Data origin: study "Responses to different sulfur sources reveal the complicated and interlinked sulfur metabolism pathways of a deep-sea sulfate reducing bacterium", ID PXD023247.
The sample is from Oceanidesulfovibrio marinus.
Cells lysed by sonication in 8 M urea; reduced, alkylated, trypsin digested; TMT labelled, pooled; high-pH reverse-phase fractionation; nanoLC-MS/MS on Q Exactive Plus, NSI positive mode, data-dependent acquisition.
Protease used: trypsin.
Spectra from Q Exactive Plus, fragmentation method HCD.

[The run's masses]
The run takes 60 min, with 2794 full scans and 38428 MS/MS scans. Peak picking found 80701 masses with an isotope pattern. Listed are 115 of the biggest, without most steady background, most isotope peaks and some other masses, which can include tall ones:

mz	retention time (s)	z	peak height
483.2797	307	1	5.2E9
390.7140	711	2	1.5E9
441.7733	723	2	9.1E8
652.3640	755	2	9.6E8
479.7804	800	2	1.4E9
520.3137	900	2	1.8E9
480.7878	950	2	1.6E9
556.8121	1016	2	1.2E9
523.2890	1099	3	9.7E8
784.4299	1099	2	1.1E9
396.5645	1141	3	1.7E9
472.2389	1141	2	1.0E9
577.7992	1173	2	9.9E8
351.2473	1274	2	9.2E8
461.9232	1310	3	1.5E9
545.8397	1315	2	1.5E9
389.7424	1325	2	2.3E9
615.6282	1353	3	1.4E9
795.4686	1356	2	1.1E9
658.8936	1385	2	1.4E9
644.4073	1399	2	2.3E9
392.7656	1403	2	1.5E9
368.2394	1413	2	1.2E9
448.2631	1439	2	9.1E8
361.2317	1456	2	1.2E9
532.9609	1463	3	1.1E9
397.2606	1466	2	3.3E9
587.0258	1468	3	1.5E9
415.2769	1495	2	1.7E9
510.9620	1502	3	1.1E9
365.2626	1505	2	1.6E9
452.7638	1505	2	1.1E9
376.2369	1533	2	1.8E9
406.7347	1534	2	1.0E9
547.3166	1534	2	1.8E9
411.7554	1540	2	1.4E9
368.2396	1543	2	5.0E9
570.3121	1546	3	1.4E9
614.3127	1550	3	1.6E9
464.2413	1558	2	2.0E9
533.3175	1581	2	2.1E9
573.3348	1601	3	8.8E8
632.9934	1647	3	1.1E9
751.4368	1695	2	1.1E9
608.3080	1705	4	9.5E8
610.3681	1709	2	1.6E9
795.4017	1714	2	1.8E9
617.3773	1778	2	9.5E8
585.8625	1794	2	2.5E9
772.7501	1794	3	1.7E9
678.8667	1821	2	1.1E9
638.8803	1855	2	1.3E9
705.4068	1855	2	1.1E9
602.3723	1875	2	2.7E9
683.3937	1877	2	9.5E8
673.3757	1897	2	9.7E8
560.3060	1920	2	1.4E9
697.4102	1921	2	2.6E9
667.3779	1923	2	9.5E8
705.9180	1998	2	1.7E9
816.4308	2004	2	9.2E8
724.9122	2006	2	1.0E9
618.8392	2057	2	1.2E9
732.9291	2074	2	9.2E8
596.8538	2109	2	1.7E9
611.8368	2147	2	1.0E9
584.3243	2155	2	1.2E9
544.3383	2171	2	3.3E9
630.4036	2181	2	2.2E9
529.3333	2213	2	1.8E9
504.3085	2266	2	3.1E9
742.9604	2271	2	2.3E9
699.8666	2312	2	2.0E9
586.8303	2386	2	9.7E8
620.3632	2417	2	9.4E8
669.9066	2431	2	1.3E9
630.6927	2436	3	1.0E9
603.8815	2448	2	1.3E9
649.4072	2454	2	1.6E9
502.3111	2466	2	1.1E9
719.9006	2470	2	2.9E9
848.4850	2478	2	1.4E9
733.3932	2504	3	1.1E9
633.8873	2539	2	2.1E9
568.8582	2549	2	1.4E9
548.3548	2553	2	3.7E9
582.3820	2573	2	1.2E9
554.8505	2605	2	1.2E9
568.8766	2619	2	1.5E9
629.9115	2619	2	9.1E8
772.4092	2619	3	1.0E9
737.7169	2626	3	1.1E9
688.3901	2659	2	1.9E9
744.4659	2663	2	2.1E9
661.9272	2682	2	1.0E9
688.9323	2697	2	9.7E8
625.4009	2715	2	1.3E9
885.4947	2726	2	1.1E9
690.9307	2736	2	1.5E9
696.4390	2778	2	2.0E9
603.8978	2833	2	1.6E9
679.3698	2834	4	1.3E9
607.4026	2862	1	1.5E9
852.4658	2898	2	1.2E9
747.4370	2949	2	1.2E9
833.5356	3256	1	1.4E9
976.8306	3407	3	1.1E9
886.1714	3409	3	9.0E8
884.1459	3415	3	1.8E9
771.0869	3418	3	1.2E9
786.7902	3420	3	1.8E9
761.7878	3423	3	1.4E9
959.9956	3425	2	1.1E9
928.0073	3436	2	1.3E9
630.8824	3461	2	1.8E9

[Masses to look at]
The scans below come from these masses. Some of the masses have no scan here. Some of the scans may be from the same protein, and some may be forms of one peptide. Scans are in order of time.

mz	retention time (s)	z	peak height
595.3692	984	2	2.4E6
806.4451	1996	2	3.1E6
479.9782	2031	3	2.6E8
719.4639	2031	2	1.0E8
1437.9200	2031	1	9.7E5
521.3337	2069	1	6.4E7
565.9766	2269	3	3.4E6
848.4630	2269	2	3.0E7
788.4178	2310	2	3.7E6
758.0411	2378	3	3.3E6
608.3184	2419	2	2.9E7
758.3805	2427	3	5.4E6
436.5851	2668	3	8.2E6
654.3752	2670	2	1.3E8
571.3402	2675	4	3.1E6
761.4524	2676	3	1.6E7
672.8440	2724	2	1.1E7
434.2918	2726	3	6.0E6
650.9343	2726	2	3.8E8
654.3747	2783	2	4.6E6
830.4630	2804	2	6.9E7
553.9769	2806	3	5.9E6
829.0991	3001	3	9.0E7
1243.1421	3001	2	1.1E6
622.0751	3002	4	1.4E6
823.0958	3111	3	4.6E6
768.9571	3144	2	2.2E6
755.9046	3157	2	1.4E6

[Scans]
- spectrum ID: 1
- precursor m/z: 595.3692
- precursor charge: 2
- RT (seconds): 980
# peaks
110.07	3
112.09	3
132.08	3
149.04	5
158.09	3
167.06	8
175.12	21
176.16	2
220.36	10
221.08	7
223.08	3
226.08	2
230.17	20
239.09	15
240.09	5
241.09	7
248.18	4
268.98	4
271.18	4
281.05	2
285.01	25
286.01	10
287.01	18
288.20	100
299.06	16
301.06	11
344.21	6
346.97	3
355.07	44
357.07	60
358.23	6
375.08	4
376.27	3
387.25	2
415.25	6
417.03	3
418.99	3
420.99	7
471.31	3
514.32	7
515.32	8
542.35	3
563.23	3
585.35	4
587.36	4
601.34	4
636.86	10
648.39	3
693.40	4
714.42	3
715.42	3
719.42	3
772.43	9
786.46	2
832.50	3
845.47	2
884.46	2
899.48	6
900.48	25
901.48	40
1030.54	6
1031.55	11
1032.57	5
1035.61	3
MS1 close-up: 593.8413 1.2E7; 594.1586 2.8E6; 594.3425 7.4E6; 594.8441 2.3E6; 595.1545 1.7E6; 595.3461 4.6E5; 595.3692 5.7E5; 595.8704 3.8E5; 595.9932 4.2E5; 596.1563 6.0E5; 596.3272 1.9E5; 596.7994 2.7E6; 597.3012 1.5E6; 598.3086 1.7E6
Best match: [TMT6plex]-QLAASNK[TMT6plex]
Match confidence: 90%
Protein: Type I-E CRISPR-associated protein Cse2/CasB (casB, A0ABX6NBQ0)
Fragment matches: {"230.17": "cleaved tag", "358.23": "b1", "376.27": "y1", "471.31": "b2", "542.35": "b3", "648.39": "y4", "719.42": "y5", "832.50": "y6"}
Probably mixed in: [TMT6plex]-NAVAQADIR, charge 2, m/z 593.84; its peaks: y1 175.12, y2 288.20, b2 415.25, b3 514.32, b4 585.35, y7 772.43, b7 899.48

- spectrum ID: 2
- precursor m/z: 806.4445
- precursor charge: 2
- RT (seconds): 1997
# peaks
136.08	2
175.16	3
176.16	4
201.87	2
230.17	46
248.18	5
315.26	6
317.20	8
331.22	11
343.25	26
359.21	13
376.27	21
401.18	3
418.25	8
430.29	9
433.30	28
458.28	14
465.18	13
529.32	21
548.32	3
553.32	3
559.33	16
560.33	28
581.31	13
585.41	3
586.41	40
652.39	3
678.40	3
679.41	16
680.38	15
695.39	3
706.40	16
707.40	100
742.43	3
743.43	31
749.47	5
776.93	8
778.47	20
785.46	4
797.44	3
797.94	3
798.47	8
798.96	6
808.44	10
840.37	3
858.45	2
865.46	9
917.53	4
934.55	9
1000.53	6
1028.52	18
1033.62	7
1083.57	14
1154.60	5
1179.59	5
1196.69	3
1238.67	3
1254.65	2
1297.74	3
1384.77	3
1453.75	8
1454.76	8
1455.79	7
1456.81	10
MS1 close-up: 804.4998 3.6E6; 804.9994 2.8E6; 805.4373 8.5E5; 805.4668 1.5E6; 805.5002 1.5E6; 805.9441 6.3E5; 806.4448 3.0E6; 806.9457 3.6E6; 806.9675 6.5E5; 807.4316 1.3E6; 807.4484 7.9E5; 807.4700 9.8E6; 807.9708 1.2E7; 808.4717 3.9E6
Best match: [TMT6plex]-EVAPQYFDGK[TMT6plex]
Match confidence: 99%
Protein: Tripartite tricarboxylate transporter substrate binding protein (DQK91_02585, A0A6P1ZQS4)
Fragment matches: {"136.08": "imm. Y", "230.17": "cleaved tag", "331.22": "a1", "359.21": "b1", "376.27": "y1", "430.29": "a2", "433.30": "y2", "458.28": "b2", "529.32": "b3", "548.32": "y3", "695.39": "y4", "797.44": "precursor-H2O²⁺", "797.94": "precursor-NH3²⁺", "858.45": "y5", "1083.57": "y7", "1154.60": "y8", "1179.59": "b8"}

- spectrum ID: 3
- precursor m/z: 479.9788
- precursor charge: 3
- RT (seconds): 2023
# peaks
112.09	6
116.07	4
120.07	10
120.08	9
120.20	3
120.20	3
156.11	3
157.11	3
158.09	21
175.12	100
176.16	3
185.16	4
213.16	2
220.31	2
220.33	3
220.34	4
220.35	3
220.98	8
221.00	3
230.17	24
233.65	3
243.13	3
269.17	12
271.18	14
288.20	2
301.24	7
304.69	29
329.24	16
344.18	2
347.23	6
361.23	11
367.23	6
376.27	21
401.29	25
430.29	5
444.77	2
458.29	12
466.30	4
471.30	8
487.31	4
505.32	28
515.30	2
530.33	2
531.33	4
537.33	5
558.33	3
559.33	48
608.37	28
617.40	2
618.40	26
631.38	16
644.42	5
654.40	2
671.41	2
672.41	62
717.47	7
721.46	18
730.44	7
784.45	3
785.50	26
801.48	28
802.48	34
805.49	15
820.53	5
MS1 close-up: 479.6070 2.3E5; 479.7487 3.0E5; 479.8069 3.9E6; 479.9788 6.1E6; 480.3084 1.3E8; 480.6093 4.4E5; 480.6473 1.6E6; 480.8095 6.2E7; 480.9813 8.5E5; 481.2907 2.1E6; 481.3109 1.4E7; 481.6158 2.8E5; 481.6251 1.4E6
Best match: [TMT6plex]-HVAALVLEK[TMT6plex]
Match confidence: 99%
Protein: Tripartite tricarboxylate transporter substrate binding protein (DQK91_02585, A0A6P1ZQS4)
Fragment matches: {"230.17": "cleaved tag", "233.65": "b2²⁺", "269.17": "b3²⁺", "304.69": "b4²⁺", "361.23": "b5²⁺", "367.23": "b1", "376.27": "y1", "466.30": "b2", "487.31": "y2-H2O", "505.32": "y2", "537.33": "b3", "608.37": "b4", "618.40": "y3", "717.47": "y4", "721.46": "b5", "820.53": "b6"}

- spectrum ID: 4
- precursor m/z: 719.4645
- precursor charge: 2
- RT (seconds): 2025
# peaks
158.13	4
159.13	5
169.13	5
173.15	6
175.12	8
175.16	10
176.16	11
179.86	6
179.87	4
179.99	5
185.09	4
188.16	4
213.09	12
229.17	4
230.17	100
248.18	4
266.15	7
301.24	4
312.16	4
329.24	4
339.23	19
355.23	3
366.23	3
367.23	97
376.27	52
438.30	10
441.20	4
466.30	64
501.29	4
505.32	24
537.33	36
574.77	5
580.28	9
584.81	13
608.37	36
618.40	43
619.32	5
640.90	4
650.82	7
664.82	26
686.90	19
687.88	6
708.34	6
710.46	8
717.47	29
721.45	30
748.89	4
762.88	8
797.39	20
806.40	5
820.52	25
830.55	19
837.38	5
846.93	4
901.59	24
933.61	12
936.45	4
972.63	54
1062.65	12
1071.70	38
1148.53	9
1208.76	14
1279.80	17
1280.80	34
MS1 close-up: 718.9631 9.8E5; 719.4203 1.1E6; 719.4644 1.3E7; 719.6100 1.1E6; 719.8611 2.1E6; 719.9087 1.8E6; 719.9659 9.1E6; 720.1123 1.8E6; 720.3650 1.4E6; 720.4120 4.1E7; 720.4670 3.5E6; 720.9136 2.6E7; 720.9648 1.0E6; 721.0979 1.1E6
The same neutral mass as scan 3, in a different charge state and at about the same time. Shared peaks include scan 3's b3, b4, b5, b6, y1, y2, y3 and y4.
Best match: [TMT6plex]-HVAALVLEK[TMT6plex]
Match confidence: 99%
Protein: Tripartite tricarboxylate transporter substrate binding protein (DQK91_02585, A0A6P1ZQS4)
Fragment matches: {"230.17": "cleaved tag", "339.23": "a1", "355.23": "int(VAAL)", "367.23": "b1", "376.27": "y1", "438.30": "a2", "466.30": "b2", "505.32": "y2", "537.33": "b3", "608.37": "b4", "618.40": "y3", "710.46": "precursor-H2O²⁺", "717.47": "y4", "721.45": "b5", "820.52": "b6", "830.55": "y5", "901.59": "y6", "933.61": "b7", "972.63": "y7", "1062.65": "b8", "1071.70": "y8"}

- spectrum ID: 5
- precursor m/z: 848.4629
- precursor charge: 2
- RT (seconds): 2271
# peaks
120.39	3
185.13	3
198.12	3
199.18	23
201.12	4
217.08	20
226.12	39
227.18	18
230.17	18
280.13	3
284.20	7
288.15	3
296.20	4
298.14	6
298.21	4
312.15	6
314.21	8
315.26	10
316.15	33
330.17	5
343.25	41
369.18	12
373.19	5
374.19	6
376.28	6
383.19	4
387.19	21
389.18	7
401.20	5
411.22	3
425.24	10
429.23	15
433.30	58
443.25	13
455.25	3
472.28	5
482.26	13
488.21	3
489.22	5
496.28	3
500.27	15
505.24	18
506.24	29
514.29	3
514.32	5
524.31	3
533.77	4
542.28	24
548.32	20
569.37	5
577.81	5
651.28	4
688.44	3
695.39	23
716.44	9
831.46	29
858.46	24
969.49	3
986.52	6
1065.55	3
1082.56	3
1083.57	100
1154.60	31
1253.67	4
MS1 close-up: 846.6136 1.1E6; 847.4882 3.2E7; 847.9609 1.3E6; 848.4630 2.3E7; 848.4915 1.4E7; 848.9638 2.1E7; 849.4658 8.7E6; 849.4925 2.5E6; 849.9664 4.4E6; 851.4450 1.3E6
Relative to scan 2, this peptide measures about 84.04 Da heavier. Recurring here: scan 2's y1, y2, y3, y4, y5, y7 and y8. Moved by the same mass: scan 2's b1 to 443.25 (b4 here).
Best match: LISEVAPQYFDGK[TMT6plex]
Match confidence: 99%
Protein: Tripartite tricarboxylate transporter substrate binding protein (DQK91_02585, A0A6P1ZQS4)
Fragment matches: {"198.12": "int(PQ-CO)", "199.18": "a2", "201.12": "int(IS)", "217.08": "int(SE)", "226.12": "int(PQ)", "227.18": "b2", "230.17": "cleaved tag", "296.20": "b3-H2O", "298.14": "int(SEV-H2O)", "312.15": "int(ISE-H2O)", "314.21": "b3", "316.15": "int(SEV)", "330.17": "int(ISE)", "376.28": "y1", "387.19": "int(SEVA)", "389.18": "int(PQY)", "425.24": "b4-H2O", "429.23": "int(ISEV)", "433.30": "y2", "443.25": "b4", "524.31": "b5-H2O", "533.77": "y7-NH3²⁺", "542.28": "y7²⁺", "548.32": "y3", "577.81": "y8²⁺", "651.28": "int(PQYFD)", "695.39": "y4", "858.46": "y5", "969.49": "y6-NH3", "986.52": "y6", "1065.55": "y7-H2O", "1083.57": "y7", "1154.60": "y8", "1253.67": "y9"}

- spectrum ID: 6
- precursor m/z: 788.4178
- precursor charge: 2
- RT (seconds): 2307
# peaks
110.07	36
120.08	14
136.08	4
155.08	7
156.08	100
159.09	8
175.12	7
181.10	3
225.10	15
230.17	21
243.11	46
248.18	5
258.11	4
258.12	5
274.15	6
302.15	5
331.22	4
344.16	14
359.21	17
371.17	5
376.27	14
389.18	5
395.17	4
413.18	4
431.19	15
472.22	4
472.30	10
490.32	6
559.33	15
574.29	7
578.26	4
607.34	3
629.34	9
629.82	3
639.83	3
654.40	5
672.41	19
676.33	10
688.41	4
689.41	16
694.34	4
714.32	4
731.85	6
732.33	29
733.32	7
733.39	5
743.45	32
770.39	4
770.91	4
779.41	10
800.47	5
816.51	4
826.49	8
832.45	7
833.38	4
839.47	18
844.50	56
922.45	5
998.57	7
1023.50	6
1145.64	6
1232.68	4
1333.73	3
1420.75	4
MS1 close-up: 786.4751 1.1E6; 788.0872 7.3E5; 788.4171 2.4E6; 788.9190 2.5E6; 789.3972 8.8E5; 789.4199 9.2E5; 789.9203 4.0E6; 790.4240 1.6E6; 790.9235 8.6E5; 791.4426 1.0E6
Best match: [TMT6plex]-EISIATPGFSTSH
Match confidence: 99%
Protein: Tripartite tricarboxylate transporter substrate binding protein (DQK91_02585, A0A6P1ZQS4)
Fragment matches: {"110.07": "imm. H", "120.08": "imm. F", "155.08": "int(PG)", "156.08": "y1", "225.10": "y2-H2O", "230.17": "cleaved tag", "243.11": "y2", "302.15": "int(PGF)", "331.22": "a1", "344.16": "y3", "359.21": "b1", "389.18": "int(PGFS)", "413.18": "y4-H2O", "431.19": "y4", "472.30": "b2", "559.33": "b3", "578.26": "y5", "654.40": "b4-H2O", "672.41": "b4", "714.32": "y7-H2O", "732.33": "y7", "743.45": "b5", "779.41": "precursor-H2O²⁺", "816.51": "a6", "826.49": "b6-H2O", "833.38": "y8", "844.50": "b6", "998.57": "b8", "1145.64": "b9", "1232.68": "b10", "1333.73": "b11", "1420.75": "b12"}

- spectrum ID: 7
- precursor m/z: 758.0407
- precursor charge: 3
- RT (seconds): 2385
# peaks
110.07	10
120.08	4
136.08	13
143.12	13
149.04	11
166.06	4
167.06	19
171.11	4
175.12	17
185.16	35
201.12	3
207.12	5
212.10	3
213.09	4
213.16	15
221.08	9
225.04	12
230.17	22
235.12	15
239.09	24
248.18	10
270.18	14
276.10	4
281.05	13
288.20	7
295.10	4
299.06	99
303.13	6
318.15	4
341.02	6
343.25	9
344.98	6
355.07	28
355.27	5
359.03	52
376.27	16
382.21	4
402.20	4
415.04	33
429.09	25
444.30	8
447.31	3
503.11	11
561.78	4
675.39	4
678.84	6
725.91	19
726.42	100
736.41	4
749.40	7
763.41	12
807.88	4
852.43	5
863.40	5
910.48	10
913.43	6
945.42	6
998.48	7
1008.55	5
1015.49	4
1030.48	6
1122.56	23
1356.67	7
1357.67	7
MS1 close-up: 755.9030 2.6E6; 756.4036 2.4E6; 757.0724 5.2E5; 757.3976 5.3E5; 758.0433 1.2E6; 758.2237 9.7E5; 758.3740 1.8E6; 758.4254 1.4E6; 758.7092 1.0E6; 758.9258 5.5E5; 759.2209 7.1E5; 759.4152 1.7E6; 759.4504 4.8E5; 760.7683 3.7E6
Best match: VLGIM[Oxidation]QEEPHPDFPGVSTFR
Match confidence: 90%
Protein: Tripartite tricarboxylate transporter substrate binding protein (DQK91_02585, A0A6P1ZQS4)
Fragment matches: {"110.07": "imm. H", "120.08": "imm. F", "175.12": "y1", "185.16": "a2", "213.16": "b2", "270.18": "b3", "318.15": "int(GIM[Oxidation])", "382.21": "y7²⁺", "561.78": "y10²⁺", "678.84": "y12²⁺", "763.41": "y7", "807.88": "y14²⁺", "863.40": "y15-NH3²⁺", "910.48": "y8", "913.43": "y16-CH4SO²⁺", "945.42": "y16²⁺", "998.48": "y18-CH4SO²⁺", "1030.48": "y18²⁺", "1122.56": "y10", "1356.67": "y12", "1357.67": "y12+i"}

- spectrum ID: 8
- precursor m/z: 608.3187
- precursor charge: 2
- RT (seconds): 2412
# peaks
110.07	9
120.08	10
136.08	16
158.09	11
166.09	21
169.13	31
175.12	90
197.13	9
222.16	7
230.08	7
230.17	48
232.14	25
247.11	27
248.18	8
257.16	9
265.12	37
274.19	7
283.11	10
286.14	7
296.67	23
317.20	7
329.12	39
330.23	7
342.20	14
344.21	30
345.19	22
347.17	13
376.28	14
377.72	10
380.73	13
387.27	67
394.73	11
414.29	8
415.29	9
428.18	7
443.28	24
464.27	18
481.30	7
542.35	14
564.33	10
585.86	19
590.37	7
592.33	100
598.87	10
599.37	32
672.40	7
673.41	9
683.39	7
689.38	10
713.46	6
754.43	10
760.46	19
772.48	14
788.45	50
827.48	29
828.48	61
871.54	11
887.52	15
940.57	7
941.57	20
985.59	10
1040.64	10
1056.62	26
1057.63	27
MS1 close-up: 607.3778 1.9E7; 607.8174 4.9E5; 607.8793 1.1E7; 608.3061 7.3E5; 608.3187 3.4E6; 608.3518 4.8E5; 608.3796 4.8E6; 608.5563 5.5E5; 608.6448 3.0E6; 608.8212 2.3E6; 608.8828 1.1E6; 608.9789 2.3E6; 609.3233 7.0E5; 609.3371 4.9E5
Best match: [TMT6plex]-SFQPVVM[Oxidation]Y
Match confidence: 99%
Protein: Tripartite tricarboxylate transporter substrate binding protein (DQK91_02585, A0A6P1ZQS4)
Fragment matches: {"120.08": "imm. F", "136.08": "imm. Y", "230.17": "cleaved tag", "265.12": "y2-CH4SO", "317.20": "b1", "329.12": "y2", "428.18": "y3", "464.27": "b2", "564.33": "a3", "592.33": "b3", "689.38": "b4", "760.46": "a5", "788.45": "b5", "887.52": "b6"}

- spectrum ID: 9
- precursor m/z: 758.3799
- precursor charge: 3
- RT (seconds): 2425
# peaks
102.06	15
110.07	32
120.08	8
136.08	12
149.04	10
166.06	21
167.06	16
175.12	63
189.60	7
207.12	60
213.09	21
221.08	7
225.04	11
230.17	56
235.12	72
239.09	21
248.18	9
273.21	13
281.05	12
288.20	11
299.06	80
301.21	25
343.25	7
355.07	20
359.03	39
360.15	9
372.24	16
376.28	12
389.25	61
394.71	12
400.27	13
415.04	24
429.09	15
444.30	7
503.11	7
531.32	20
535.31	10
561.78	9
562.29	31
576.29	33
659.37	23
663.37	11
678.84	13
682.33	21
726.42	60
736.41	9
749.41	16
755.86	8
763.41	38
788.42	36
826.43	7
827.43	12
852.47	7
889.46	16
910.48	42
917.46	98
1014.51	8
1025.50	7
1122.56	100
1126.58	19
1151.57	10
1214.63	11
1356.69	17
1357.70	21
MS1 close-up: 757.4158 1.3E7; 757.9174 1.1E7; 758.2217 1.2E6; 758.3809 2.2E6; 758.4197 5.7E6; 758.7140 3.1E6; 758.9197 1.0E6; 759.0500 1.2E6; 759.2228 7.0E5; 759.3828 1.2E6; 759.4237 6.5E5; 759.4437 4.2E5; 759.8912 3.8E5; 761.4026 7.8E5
Relative to scan 7, the neutral mass is about 1.02 Da heavier. Shared peaks include scan 7's y1, y7, y8, y10, y10²⁺ and y12²⁺.
Best match: [TMT6plex]-GIMQEEPHPDFPGVSTFR
Match confidence: 99%
Protein: Tripartite tricarboxylate transporter substrate binding protein (DQK91_02585, A0A6P1ZQS4)
Fragment matches: {"102.06": "imm. E", "110.07": "imm. H", "120.08": "imm. F", "175.12": "y1", "230.17": "cleaved tag", "360.15": "int(PDF)", "400.27": "b2", "531.32": "b3", "561.78": "y10²⁺", "576.29": "b8²⁺", "659.37": "b4", "678.84": "y12²⁺", "682.33": "b10²⁺", "755.86": "b11²⁺", "763.41": "y7", "788.42": "b5", "889.46": "a6", "910.48": "y8", "917.46": "b6", "1014.51": "b7", "1025.50": "y9", "1122.56": "y10", "1151.57": "b8"}

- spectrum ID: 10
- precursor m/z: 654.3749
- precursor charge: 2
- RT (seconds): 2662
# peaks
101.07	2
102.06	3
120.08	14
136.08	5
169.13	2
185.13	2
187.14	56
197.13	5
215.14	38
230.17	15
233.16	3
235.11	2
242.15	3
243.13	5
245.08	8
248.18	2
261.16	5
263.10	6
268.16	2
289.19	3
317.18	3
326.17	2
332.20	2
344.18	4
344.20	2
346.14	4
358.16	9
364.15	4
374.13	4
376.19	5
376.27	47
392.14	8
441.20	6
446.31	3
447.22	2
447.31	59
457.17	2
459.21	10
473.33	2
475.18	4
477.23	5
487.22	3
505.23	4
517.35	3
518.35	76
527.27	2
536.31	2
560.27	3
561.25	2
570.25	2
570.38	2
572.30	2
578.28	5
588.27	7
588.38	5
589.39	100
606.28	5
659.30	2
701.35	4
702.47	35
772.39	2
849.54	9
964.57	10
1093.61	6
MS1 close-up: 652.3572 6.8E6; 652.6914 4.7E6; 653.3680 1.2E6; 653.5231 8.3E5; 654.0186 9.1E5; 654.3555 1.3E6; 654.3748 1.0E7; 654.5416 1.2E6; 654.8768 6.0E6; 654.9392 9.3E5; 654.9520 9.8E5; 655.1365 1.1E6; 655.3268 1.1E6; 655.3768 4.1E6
Best match: TLEDFLAAAK[TMT6plex]
Match confidence: 99%
Protein: Tripartite tricarboxylate transporter substrate binding protein (DQK91_02585, A0A6P1ZQS4)
Fragment matches: {"102.06": "imm. E", "120.08": "imm. F", "185.13": "int(LA)", "187.14": "a2", "197.13": "b2-H2O", "215.14": "b2", "230.17": "cleaved tag", "233.16": "int(FL-CO)", "235.11": "int(DF-CO)", "243.13": "int(LE)", "245.08": "int(ED)", "261.16": "int(FL)", "263.10": "int(DF)", "326.17": "b3-H2O", "332.20": "int(FLA)", "358.16": "int(LED)", "374.13": "int(EDF-H2O)", "376.19": "int(DFL)", "376.27": "y1", "392.14": "int(EDF)", "441.20": "b4-H2O", "447.22": "int(DFLA)", "447.31": "y2", "459.21": "b4", "505.23": "int(LEDF)", "518.35": "y3", "578.28": "a5", "588.27": "b5-H2O", "589.39": "y4", "606.28": "b5", "701.35": "b6-H2O", "702.47": "y5", "772.39": "b7-H2O", "849.54": "y6", "964.57": "y7", "1093.61": "y8"}

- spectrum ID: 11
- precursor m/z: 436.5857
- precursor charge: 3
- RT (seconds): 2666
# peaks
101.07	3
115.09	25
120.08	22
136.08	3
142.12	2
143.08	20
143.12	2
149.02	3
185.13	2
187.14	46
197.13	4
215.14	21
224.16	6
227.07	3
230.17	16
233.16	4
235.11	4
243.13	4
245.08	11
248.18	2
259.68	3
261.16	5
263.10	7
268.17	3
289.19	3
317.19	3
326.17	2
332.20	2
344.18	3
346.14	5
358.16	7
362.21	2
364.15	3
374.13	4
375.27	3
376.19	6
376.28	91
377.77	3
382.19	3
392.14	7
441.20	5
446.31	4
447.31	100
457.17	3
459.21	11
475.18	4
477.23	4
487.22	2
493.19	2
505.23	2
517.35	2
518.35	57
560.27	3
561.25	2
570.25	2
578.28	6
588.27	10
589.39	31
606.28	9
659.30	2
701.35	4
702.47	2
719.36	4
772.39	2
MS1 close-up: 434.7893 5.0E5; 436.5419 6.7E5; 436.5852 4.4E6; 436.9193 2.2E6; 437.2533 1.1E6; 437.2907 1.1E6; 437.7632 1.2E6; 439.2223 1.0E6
Same neutral mass as scan 10, in a different charge state and at about the same time. The peaks in common include scan 10's b2, b4, b5, y1, y2, y3, y4 and y5.
Best match: TLEDFLAAAK[TMT6plex]
Match confidence: 99%
Protein: Tripartite tricarboxylate transporter substrate binding protein (DQK91_02585, A0A6P1ZQS4)
Fragment matches: {"115.09": "int(AA-CO)", "120.08": "imm. F", "143.08": "int(AA)", "185.13": "int(LA)", "187.14": "a2", "197.13": "b2-H2O", "215.14": "b2", "224.16": "y2²⁺", "227.07": "int(ED-H2O)", "230.17": "cleaved tag", "233.16": "int(FL-CO)", "235.11": "int(DF-CO)", "243.13": "int(LE)", "245.08": "int(ED)", "259.68": "y3²⁺", "261.16": "int(FL)", "263.10": "int(DF)", "326.17": "b3-H2O", "332.20": "int(FLA)", "344.18": "b3", "358.16": "int(LED)", "374.13": "int(EDF-H2O)", "376.19": "int(DFL)", "376.28": "y1", "392.14": "int(EDF)", "441.20": "b4-H2O", "447.31": "y2", "459.21": "b4", "505.23": "int(LEDF)", "518.35": "y3", "578.28": "a5", "588.27": "b5-H2O", "589.39": "y4", "606.28": "b5", "701.35": "b6-H2O", "702.47": "y5", "719.36": "b6", "772.39": "b7-H2O"}

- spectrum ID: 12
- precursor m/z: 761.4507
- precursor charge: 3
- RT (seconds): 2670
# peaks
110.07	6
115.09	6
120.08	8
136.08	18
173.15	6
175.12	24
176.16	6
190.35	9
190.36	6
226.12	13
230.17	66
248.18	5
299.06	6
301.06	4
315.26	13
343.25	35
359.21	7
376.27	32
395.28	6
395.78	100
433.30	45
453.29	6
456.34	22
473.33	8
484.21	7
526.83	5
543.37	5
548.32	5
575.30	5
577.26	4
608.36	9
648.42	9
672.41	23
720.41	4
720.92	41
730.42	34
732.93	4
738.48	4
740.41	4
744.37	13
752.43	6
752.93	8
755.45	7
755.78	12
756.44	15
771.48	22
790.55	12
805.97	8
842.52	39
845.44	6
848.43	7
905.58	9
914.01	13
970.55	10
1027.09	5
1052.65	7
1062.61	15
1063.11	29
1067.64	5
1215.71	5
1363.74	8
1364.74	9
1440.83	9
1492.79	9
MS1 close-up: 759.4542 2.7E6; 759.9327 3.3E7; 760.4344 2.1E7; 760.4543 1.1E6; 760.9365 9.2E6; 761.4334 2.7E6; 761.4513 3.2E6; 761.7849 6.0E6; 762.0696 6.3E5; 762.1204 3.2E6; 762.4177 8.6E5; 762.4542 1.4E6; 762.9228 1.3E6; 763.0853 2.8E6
Best match: [TMT6plex]-LISEVAPQYFDGK[TMT6plex]K[TMT6plex]
Match confidence: 98%
Protein: Tripartite tricarboxylate transporter substrate binding protein (DQK91_02585, A0A6P1ZQS4)
Fragment matches: {"120.08": "imm. F", "136.08": "imm. Y", "226.12": "int(PQ)", "230.17": "cleaved tag", "315.26": "a1", "343.25": "b1", "376.27": "y1", "395.78": "y3²⁺", "453.29": "y4²⁺", "456.34": "b2", "526.83": "y5²⁺", "543.37": "b3", "608.36": "y6²⁺", "672.41": "b4", "720.92": "y8²⁺", "755.45": "precursor-H2O³⁺", "755.78": "precursor-NH3³⁺", "756.44": "y9²⁺", "771.48": "b5", "790.55": "y3", "805.97": "y10²⁺", "842.52": "b6", "905.58": "y4", "914.01": "y12²⁺", "970.55": "y13²⁺", "1052.65": "y5", "1067.64": "b8", "1215.71": "y6", "1440.83": "y8", "1492.79": "b11"}

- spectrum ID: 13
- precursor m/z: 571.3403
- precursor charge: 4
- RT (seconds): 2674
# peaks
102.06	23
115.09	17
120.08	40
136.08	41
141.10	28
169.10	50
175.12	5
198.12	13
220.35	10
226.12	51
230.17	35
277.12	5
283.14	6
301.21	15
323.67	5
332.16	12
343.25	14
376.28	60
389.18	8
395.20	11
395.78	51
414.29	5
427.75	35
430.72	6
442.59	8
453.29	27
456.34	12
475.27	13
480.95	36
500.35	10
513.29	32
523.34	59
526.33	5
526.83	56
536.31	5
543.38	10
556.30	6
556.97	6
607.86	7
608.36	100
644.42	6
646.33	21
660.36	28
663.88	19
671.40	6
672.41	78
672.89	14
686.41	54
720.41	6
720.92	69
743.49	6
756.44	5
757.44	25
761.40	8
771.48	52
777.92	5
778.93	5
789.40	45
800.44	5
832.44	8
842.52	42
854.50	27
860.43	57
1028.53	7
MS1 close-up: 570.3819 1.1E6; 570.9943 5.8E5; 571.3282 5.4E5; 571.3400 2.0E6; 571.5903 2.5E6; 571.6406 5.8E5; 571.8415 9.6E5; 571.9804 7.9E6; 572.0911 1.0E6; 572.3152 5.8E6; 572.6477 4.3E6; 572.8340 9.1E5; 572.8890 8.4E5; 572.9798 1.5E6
The same neutral mass as scan 12, in a different charge state and at about the same time. The peaks in common include that scan's b6, y1, y3²⁺, y4²⁺, y5²⁺, y6²⁺, y8²⁺ and y9²⁺.
Best match: [TMT6plex]-LISEVAPQYFDGK[TMT6plex]K[TMT6plex]
Match confidence: 99%
Protein: Tripartite tricarboxylate transporter substrate binding protein (DQK91_02585, A0A6P1ZQS4)
Fragment matches: {"102.06": "imm. E", "120.08": "imm. F", "136.08": "imm. Y", "141.10": "int(AP-CO)", "169.10": "int(AP)", "198.12": "int(PQ-CO)", "226.12": "int(PQ)", "230.17": "cleaved tag", "343.25": "b1", "376.28": "y1", "389.18": "int(PQY)", "395.78": "y3²⁺", "453.29": "y4²⁺", "456.34": "b2", "480.95": "y8³⁺", "526.83": "y5²⁺", "608.36": "y6²⁺", "644.42": "a4", "663.88": "y7-NH3²⁺", "672.41": "b4", "720.92": "y8²⁺", "743.49": "a5", "756.44": "y9²⁺", "771.48": "b5", "842.52": "b6"}

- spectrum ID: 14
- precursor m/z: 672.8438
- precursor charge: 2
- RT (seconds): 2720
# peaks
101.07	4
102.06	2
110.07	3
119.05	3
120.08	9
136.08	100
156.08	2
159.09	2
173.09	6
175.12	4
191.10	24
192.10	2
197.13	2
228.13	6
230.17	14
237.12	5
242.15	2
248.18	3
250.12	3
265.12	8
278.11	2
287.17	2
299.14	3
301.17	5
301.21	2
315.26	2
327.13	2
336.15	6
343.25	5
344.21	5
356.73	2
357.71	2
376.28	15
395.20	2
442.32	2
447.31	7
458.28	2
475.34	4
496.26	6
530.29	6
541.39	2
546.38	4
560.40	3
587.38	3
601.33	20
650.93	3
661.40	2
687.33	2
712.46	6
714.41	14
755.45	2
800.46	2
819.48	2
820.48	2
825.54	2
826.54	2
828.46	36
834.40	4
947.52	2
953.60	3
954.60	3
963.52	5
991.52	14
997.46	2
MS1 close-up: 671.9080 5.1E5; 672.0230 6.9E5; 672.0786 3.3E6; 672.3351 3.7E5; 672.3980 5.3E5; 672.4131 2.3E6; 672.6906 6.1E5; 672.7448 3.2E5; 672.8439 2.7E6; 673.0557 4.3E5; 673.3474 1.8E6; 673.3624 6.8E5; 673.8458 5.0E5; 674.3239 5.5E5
Best match: [TMT6plex]-NWALNYYTA
Match confidence: 99%
Protein: Type I-E CRISPR-associated protein Cse2/CasB (casB, A0ABX6NBQ0)
Fragment matches: {"136.08": "imm. Y", "159.09": "imm. W", "173.09": "y2-H2O", "191.10": "y2", "228.13": "int(LN)", "230.17": "cleaved tag", "237.12": "int(YT-CO)", "250.12": "int(NY-CO)", "265.12": "int(YT)", "278.11": "int(NY)", "299.14": "int(YY-CO)", "327.13": "int(YY)", "336.15": "y3-H2O", "344.21": "b1", "530.29": "b2", "601.33": "b3", "714.41": "b4", "800.46": "a5", "828.46": "b5", "963.52": "a6", "991.52": "b6"}
Probably mixed in: [TMT6plex]-IVVNGLQIQSADAVK[TMT6plex], charge 3, m/z 671.74; its peaks: y1 376.28, b2 442.32, y2 475.34, b3 541.39, y3 546.38, b5 712.46, y6 819.48, b6 825.54, b7 953.60

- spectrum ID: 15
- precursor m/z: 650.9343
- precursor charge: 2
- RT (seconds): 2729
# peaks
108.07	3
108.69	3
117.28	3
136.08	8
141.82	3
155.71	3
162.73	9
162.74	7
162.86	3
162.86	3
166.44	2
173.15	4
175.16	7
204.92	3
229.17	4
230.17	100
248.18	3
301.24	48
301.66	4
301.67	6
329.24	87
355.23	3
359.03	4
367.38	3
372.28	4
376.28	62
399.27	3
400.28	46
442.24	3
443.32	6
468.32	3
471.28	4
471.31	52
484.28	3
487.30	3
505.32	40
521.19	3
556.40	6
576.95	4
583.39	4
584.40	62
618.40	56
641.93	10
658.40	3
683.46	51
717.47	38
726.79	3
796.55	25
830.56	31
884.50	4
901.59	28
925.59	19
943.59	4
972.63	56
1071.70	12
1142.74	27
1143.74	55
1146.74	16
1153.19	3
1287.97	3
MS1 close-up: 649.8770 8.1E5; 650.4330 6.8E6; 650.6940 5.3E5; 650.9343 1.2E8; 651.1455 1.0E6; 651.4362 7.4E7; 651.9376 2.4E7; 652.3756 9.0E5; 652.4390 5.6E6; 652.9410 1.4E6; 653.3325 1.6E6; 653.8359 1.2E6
Compared with scan 4, the neutral mass is about 137.06 Da lighter. Shared peaks include scan 4's y1, y2, y3, y4, y5, y6 and y7. Moved by the same mass: scan 4's b2 to 329.24 (b1 here), b3 to 400.28 (b2 here), b4 to 471.31 (b3 here), b5 to 584.40 (b4 here), b6 to 683.46 (b5 here).
Best match: [TMT6plex]-VAALVLEK[TMT6plex]
Match confidence: 99%
Protein: Tripartite tricarboxylate transporter substrate binding protein (DQK91_02585, A0A6P1ZQS4)
Fragment matches: {"230.17": "cleaved tag", "301.24": "a1", "329.24": "b1", "355.23": "int(AALV)", "372.28": "a2", "376.28": "y1", "400.28": "b2", "443.32": "a3", "471.31": "b3", "487.30": "y2-H2O", "505.32": "y2", "556.40": "a4", "584.40": "b4", "618.40": "y3", "641.93": "precursor-H2O²⁺", "683.46": "b5", "717.47": "y4", "796.55": "b6", "830.56": "y5", "901.59": "y6", "925.59": "b7", "972.63": "y7"}

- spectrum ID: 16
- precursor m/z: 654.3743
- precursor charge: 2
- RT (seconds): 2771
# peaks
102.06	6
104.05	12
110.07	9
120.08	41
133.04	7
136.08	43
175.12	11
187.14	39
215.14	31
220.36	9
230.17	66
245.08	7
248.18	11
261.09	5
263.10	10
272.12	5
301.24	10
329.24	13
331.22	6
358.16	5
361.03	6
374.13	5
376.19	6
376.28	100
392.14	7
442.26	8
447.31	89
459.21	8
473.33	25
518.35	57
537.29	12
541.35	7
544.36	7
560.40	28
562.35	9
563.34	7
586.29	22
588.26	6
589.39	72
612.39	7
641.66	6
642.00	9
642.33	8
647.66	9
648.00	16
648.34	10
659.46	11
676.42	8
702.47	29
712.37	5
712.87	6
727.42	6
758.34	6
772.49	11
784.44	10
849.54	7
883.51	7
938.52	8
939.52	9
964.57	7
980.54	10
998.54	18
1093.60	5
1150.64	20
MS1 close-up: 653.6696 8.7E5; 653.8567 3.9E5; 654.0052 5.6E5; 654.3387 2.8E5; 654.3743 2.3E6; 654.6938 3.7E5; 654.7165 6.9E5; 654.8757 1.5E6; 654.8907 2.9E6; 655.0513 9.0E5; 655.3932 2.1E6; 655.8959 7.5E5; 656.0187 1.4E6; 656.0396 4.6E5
Same precursor as scan 10, but 2 min later. The peaks in common include that scan's y1, y2, y3, y4, y5, y6, y7 and y8.
Best match: TLEDFLAAAK[TMT6plex]
Match confidence: 99%
Protein: Tripartite tricarboxylate transporter substrate binding protein (DQK91_02585, A0A6P1ZQS4)
Fragment matches: {"102.06": "imm. E", "120.08": "imm. F", "187.14": "a2", "215.14": "b2", "230.17": "cleaved tag", "245.08": "int(ED)", "263.10": "int(DF)", "358.16": "int(LED)", "374.13": "int(EDF-H2O)", "376.19": "int(DFL)", "376.28": "y1", "392.14": "int(EDF)", "447.31": "y2", "459.21": "b4", "518.35": "y3", "589.39": "y4", "702.47": "y5", "849.54": "y6", "964.57": "y7", "1093.60": "y8"}

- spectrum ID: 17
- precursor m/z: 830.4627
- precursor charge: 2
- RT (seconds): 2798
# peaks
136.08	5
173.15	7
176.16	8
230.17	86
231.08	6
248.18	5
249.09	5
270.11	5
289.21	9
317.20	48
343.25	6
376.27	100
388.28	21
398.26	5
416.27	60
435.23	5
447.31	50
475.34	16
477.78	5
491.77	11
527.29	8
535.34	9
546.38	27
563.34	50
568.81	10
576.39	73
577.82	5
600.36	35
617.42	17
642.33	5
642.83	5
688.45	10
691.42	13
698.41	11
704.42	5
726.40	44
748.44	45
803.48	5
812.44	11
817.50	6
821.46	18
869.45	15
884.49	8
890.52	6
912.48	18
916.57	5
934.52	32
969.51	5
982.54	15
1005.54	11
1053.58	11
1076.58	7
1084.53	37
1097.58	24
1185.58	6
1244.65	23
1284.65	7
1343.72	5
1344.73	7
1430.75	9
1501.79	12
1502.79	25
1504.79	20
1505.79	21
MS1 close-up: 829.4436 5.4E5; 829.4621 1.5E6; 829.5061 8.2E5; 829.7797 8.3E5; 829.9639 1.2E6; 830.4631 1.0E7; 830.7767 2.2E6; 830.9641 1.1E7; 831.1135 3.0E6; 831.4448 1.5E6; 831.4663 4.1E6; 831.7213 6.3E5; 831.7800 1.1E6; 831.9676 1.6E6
Best match: [TMT6plex]-SVFYWGDTVK[TMT6plex]
Match confidence: 99%
Protein: Type I-E CRISPR-associated protein Cse2/CasB (casB, A0ABX6NBQ0)
Fragment matches: {"136.08": "imm. Y", "230.17": "cleaved tag", "289.21": "a1", "317.20": "b1", "376.27": "y1", "388.28": "a2", "398.26": "b2-H2O", "416.27": "b2", "475.34": "y2", "535.34": "a3", "563.34": "b3", "576.39": "y3", "691.42": "y4", "698.41": "a4", "726.40": "b4", "748.44": "y5", "821.46": "precursor-H2O²⁺", "884.49": "a5", "912.48": "b5", "934.52": "y6", "969.51": "b6", "1084.53": "b7", "1097.58": "y7", "1185.58": "b8", "1244.65": "y8", "1284.65": "b9", "1343.72": "y9", "1344.73": "y9+i"}

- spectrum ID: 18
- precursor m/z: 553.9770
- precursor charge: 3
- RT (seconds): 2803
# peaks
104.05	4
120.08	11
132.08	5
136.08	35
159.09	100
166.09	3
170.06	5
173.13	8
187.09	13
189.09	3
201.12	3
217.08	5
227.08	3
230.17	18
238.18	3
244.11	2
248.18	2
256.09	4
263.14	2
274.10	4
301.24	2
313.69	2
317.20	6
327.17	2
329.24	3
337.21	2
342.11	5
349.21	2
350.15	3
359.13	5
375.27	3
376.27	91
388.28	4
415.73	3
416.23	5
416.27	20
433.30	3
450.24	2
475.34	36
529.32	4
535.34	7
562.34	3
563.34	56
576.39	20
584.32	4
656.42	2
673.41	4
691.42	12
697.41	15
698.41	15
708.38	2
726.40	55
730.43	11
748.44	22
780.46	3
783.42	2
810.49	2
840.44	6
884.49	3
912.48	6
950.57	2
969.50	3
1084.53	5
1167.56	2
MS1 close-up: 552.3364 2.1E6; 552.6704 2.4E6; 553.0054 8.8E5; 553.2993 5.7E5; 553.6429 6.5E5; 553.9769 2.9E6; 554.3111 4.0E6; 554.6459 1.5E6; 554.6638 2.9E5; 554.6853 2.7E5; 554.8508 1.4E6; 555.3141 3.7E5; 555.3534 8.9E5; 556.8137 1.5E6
The same neutral mass as scan 17, at another charge and at about the same time. Recurring here: scan 17's b5, b6, b7, y1, y2, y3, y4 and y5.
Best match: [TMT6plex]-SVFYWGDTVK[TMT6plex]
Match confidence: 99%
Protein: Type I-E CRISPR-associated protein Cse2/CasB (casB, A0ABX6NBQ0)
Fragment matches: {"120.08": "imm. F", "136.08": "imm. Y", "159.09": "imm. W", "173.13": "int(TV-CO)", "189.09": "int(DT-CO)", "201.12": "int(TV)", "217.08": "int(DT)", "230.17": "cleaved tag", "238.18": "y2²⁺", "244.11": "int(WG)", "256.09": "int(GDT-H2O)", "274.10": "int(GDT)", "317.20": "b1", "337.21": "y4-H2O²⁺", "350.15": "int(YW)", "359.13": "int(WGD)", "376.27": "y1", "388.28": "a2", "416.27": "b2", "475.34": "y2", "535.34": "a3", "563.34": "b3", "576.39": "y3", "673.41": "y4-H2O", "691.42": "y4", "698.41": "a4", "726.40": "b4", "730.43": "y5-H2O", "748.44": "y5", "884.49": "a5", "912.48": "b5", "969.50": "b6", "1084.53": "b7", "1167.56": "b8-H2O"}

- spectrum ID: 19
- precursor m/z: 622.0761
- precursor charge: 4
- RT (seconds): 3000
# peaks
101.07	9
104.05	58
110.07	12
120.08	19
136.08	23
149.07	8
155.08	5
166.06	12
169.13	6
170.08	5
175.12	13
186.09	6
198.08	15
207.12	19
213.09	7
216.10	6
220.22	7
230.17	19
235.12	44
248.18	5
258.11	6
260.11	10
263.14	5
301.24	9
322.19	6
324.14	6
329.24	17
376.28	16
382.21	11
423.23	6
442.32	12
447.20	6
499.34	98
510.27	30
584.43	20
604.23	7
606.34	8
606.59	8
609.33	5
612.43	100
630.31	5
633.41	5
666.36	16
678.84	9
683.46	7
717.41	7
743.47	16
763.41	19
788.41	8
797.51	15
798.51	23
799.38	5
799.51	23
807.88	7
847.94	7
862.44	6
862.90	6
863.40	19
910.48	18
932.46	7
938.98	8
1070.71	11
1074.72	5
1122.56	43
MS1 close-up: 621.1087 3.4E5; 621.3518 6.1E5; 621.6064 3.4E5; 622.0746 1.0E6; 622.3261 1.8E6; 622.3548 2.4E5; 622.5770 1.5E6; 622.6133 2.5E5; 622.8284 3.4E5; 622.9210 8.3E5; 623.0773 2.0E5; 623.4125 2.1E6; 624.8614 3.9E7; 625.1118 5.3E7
Against scan 9, the neutral mass is about 212.16 Da heavier. The peaks in common include scan 9's y1, y7, y8, y10 and y12²⁺. Moved by the same mass, divided by the ion's charge: that scan's b2 to 612.43 (b4 here), b3 to 743.47 (b5 here), b10²⁺ to 788.41 (b12²⁺ here).
Best match: [TMT6plex]-VLGIMQEEPHPDFPGVSTFR
Match confidence: 99%
Protein: Tripartite tricarboxylate transporter substrate binding protein (DQK91_02585, A0A6P1ZQS4)
Fragment matches: {"101.07": "imm. Q", "104.05": "imm. M", "110.07": "imm. H", "120.08": "imm. F", "155.08": "int(PG)", "175.12": "y1", "207.12": "int(PH-CO)", "213.09": "int(PD)", "230.17": "cleaved tag", "235.12": "int(PH)", "258.11": "int(QE)", "260.11": "int(MQ)", "301.24": "a1", "322.19": "y2", "329.24": "b1", "382.21": "y7²⁺", "423.23": "y3", "442.32": "b2", "447.20": "int(PHPD)", "499.34": "b3", "510.27": "y4", "584.43": "a4", "609.33": "y5", "612.43": "b4", "630.31": "y11²⁺", "666.36": "y6", "678.84": "y12²⁺", "743.47": "b5", "763.41": "y7", "788.41": "b12²⁺", "807.88": "y14²⁺", "862.90": "y15-H2O²⁺", "863.40": "y15-NH3²⁺", "910.48": "y8", "938.98": "b15²⁺", "1122.56": "y10"}

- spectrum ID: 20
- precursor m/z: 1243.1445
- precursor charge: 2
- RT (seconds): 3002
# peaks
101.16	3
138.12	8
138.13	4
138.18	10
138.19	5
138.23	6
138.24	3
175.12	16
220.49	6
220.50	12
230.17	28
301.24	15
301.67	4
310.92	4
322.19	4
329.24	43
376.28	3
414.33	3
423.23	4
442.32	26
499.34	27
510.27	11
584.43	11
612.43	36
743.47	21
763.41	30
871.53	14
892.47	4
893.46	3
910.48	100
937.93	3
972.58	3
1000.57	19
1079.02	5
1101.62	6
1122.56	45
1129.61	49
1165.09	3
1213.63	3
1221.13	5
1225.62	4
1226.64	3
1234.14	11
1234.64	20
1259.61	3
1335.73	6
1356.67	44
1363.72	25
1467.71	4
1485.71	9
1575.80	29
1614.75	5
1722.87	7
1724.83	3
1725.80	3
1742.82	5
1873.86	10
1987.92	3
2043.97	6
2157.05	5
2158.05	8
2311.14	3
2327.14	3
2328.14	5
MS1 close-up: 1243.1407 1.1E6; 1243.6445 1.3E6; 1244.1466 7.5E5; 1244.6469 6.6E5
The same neutral mass as scan 19, at another charge and at about the same time. Shared peaks include that scan's b5, y1, y2, y3, y4, y7, y8 and y10.
Best match: [TMT6plex]-VLGIMQEEPHPDFPGVSTFR
Match confidence: 99%
Protein: Tripartite tricarboxylate transporter substrate binding protein (DQK91_02585, A0A6P1ZQS4)
Fragment matches: {"175.12": "y1", "230.17": "cleaved tag", "301.24": "a1", "322.19": "y2", "329.24": "b1", "414.33": "a2", "423.23": "y3", "442.32": "b2", "499.34": "b3", "510.27": "y4", "584.43": "a4", "612.43": "b4", "743.47": "b5", "763.41": "y7", "871.53": "b6", "892.47": "y8-H2O", "893.46": "y8-NH3", "910.48": "y8", "972.58": "a7", "1000.57": "b7", "1079.02": "y19²⁺", "1101.62": "a8", "1122.56": "y10", "1129.61": "b8", "1234.14": "precursor-H2O²⁺", "1234.64": "precursor-NH3²⁺", "1259.61": "y11", "1335.73": "a10", "1356.67": "y12", "1363.72": "b10", "1467.71": "y13-H2O", "1485.71": "y13", "1575.80": "b12", "1614.75": "y14", "1722.87": "b13", "1742.82": "y15", "1873.86": "y16", "2043.97": "y18", "2157.05": "y19", "2158.05": "y19+i"}

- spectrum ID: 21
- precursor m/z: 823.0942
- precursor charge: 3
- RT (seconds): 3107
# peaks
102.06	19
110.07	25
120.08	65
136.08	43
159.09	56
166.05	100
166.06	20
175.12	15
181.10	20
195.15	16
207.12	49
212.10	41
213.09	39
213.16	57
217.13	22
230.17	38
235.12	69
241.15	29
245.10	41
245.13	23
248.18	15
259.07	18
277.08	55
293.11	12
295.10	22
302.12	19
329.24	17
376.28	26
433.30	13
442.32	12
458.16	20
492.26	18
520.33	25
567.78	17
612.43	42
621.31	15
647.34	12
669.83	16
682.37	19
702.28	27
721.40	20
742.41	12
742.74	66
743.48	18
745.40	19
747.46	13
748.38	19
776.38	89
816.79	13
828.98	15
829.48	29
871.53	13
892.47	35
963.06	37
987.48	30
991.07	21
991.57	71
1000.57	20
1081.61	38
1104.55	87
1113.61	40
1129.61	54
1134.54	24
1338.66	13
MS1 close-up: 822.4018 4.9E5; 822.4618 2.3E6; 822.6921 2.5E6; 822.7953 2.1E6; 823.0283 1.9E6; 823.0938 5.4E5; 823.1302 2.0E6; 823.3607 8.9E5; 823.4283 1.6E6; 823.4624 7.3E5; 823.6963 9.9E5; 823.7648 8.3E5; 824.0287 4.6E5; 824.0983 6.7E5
Best match: [TMT6plex]-VLGIMQEEPHPDFPGVST[Dehydrated]FR
Match confidence: 45%
Lower-ranked matches: [TMT6plex]-VLGIMQEEPHPDFPGVS[Dehydrated]TFR - 40%
The site of the modification is ambiguous.
Protein: Tripartite tricarboxylate transporter substrate binding protein (DQK91_02585, A0A6P1ZQS4)
Fragment matches, taking the likeliest candidate: {"102.06": "imm. E", "110.07": "imm. H", "120.08": "imm. F", "175.12": "y1", "230.17": "cleaved tag", "329.24": "b1", "442.32": "b2", "492.26": "y4", "612.43": "b4", "621.31": "y11²⁺", "669.83": "y12²⁺", "682.37": "b10²⁺", "745.40": "y7", "871.53": "b6", "892.47": "y8", "1000.57": "b7", "1104.55": "y10", "1129.61": "b8", "1338.66": "y12"}

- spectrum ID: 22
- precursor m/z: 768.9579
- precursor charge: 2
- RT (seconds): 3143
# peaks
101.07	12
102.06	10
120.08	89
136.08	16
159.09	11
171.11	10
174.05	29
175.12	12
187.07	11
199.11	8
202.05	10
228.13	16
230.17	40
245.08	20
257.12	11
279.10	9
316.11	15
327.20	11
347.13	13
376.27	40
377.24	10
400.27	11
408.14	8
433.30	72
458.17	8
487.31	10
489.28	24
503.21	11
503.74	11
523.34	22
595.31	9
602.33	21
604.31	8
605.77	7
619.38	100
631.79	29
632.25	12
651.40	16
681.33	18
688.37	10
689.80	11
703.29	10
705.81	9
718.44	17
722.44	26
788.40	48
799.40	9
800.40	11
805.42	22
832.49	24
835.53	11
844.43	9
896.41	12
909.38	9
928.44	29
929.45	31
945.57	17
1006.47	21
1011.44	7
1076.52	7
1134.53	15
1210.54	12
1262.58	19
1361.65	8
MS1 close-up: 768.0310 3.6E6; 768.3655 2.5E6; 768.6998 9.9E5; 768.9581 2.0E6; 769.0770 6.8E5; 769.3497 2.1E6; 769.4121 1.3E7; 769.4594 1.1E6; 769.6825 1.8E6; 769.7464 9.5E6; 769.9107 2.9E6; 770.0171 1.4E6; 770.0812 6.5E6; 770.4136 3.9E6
Best match: [TMT6plex]-TLEDFLAAAK[TMT6plex]
Match confidence: 60%
Protein: Tripartite tricarboxylate transporter substrate binding protein (DQK91_02585, A0A6P1ZQS4), if the peptide is right
Fragment matches: {"102.06": "imm. E", "120.08": "imm. F", "230.17": "cleaved tag", "376.27": "y1", "688.37": "b4"}

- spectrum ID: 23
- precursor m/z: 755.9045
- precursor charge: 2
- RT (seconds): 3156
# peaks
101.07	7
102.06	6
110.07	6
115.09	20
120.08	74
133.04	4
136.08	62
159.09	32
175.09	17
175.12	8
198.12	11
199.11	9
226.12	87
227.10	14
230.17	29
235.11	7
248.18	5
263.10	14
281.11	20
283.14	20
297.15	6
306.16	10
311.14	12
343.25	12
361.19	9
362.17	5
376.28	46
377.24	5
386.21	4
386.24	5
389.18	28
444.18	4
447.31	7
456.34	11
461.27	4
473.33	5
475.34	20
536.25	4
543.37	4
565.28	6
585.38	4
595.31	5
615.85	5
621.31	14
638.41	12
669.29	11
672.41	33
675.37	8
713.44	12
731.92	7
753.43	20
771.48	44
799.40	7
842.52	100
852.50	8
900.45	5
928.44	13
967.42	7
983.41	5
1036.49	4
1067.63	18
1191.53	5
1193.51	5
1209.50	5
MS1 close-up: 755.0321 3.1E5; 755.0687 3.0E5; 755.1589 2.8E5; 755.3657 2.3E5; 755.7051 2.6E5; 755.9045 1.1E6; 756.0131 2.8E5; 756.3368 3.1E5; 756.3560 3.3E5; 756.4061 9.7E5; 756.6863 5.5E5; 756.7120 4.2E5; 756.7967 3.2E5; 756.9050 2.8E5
Relative to scan 12, the neutral mass is about 771.54 Da lighter. The peaks in common include scan 12's b1, b2, b3, b4, b5, b6 and b8. Shifted by that mass: scan 12's y5 to 281.11 (y2 here), y6 to 444.18 (y3 here), y8 to 669.29 (y5 here).
Best match: [TMT6plex]-LISEVAPQYFD
Match confidence: 99%
Protein: Tripartite tricarboxylate transporter substrate binding protein (DQK91_02585, A0A6P1ZQS4)
Fragment matches: {"101.07": "imm. Q", "102.06": "imm. E", "120.08": "imm. F", "136.08": "imm. Y", "198.12": "int(PQ-CO)", "226.12": "int(PQ)", "230.17": "cleaved tag", "263.10": "y2-H2O", "281.11": "y2", "283.14": "int(YF-CO)", "297.15": "int(APQ)", "311.14": "int(YF)", "343.25": "b1", "389.18": "int(PQY)", "444.18": "y3", "456.34": "b2", "536.25": "int(PQYF)", "543.37": "b3", "669.29": "y5", "672.41": "b4", "771.48": "b5", "842.52": "b6", "1067.63": "b8"}

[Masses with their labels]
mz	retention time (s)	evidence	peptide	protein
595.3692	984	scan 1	[TMT6plex]-QLAASNK[TMT6plex]	casB
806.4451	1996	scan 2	[TMT6plex]-EVAPQYFDGK[TMT6plex]	Tripartite tricarboxylate transporter substrate binding protein (A0A6P1ZQS4)
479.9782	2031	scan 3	[TMT6plex]-HVAALVLEK[TMT6plex]	Tripartite tricarboxylate transporter substrate binding protein (A0A6P1ZQS4)
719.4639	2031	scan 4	[TMT6plex]-HVAALVLEK[TMT6plex]	Tripartite tricarboxylate transporter substrate binding protein (A0A6P1ZQS4)
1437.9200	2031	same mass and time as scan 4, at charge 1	[TMT6plex]-HVAALVLEK[TMT6plex]	Tripartite tricarboxylate transporter substrate binding protein (A0A6P1ZQS4)
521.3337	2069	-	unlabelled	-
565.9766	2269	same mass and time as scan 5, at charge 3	LISEVAPQYFDGK[TMT6plex]	Tripartite tricarboxylate transporter substrate binding protein (A0A6P1ZQS4)
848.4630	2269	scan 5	LISEVAPQYFDGK[TMT6plex]	Tripartite tricarboxylate transporter substrate binding protein (A0A6P1ZQS4)
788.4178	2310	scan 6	[TMT6plex]-EISIATPGFSTSH	Tripartite tricarboxylate transporter substrate binding protein (A0A6P1ZQS4)
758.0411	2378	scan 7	VLGIM[Oxidation]QEEPHPDFPGVSTFR	Tripartite tricarboxylate transporter substrate binding protein (A0A6P1ZQS4)
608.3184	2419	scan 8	[TMT6plex]-SFQPVVM[Oxidation]Y	Tripartite tricarboxylate transporter substrate binding protein (A0A6P1ZQS4)
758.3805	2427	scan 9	[TMT6plex]-GIMQEEPHPDFPGVSTFR	Tripartite tricarboxylate transporter substrate binding protein (A0A6P1ZQS4)
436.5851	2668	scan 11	TLEDFLAAAK[TMT6plex]	Tripartite tricarboxylate transporter substrate binding protein (A0A6P1ZQS4)
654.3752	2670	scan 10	TLEDFLAAAK[TMT6plex]	Tripartite tricarboxylate transporter substrate binding protein (A0A6P1ZQS4)
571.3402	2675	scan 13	[TMT6plex]-LISEVAPQYFDGK[TMT6plex]K[TMT6plex]	Tripartite tricarboxylate transporter substrate binding protein (A0A6P1ZQS4)
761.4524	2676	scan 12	[TMT6plex]-LISEVAPQYFDGK[TMT6plex]K[TMT6plex]	Tripartite tricarboxylate transporter substrate binding protein (A0A6P1ZQS4)
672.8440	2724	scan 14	[TMT6plex]-NWALNYYTA	casB
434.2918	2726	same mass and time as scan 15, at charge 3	[TMT6plex]-VAALVLEK[TMT6plex]	Tripartite tricarboxylate transporter substrate binding protein (A0A6P1ZQS4)
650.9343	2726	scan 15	[TMT6plex]-VAALVLEK[TMT6plex]	Tripartite tricarboxylate transporter substrate binding protein (A0A6P1ZQS4)
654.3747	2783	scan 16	TLEDFLAAAK[TMT6plex]	Tripartite tricarboxylate transporter substrate binding protein (A0A6P1ZQS4)
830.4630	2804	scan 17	[TMT6plex]-SVFYWGDTVK[TMT6plex]	casB
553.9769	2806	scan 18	[TMT6plex]-SVFYWGDTVK[TMT6plex]	casB
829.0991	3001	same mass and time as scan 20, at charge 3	[TMT6plex]-VLGIMQEEPHPDFPGVSTFR	Tripartite tricarboxylate transporter substrate binding protein (A0A6P1ZQS4)
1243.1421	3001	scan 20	[TMT6plex]-VLGIMQEEPHPDFPGVSTFR	Tripartite tricarboxylate transporter substrate binding protein (A0A6P1ZQS4)
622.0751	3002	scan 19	[TMT6plex]-VLGIMQEEPHPDFPGVSTFR	Tripartite tricarboxylate transporter substrate binding protein (A0A6P1ZQS4)
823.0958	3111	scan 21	[TMT6plex]-VLGIMQEEPHPDFPGVST[Dehydrated]FR (site uncertain)	Tripartite tricarboxylate transporter substrate binding protein (A0A6P1ZQS4)
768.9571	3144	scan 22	[TMT6plex]-TLEDFLAAAK[TMT6plex] (uncertain)	Tripartite tricarboxylate transporter substrate binding protein (A0A6P1ZQS4), if the peptide is right
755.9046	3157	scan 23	[TMT6plex]-LISEVAPQYFD	Tripartite tricarboxylate transporter substrate binding protein (A0A6P1ZQS4)

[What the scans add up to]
- Scans 1, 14, 17 and 18: 3 peptides of Type I-E CRISPR-associated protein Cse2/CasB (casB, A0ABX6NBQ0). These scans cover residues 94-100, 145-154 and 156-164 of its 164 residues.
- Scans 2, 3, 4, 5, 6, 7, 8, 9, 10, 11, 12, 13, 15, 16, 19, 20, 21 and 23: 11 peptides of Tripartite tricarboxylate transporter substrate binding protein (DQK91_02585, A0A6P1ZQS4). These scans cover residues 50-63, 113-120, 137-146, 149-170 and 217-236 of its 316 residues. Scan 22 may belong here too.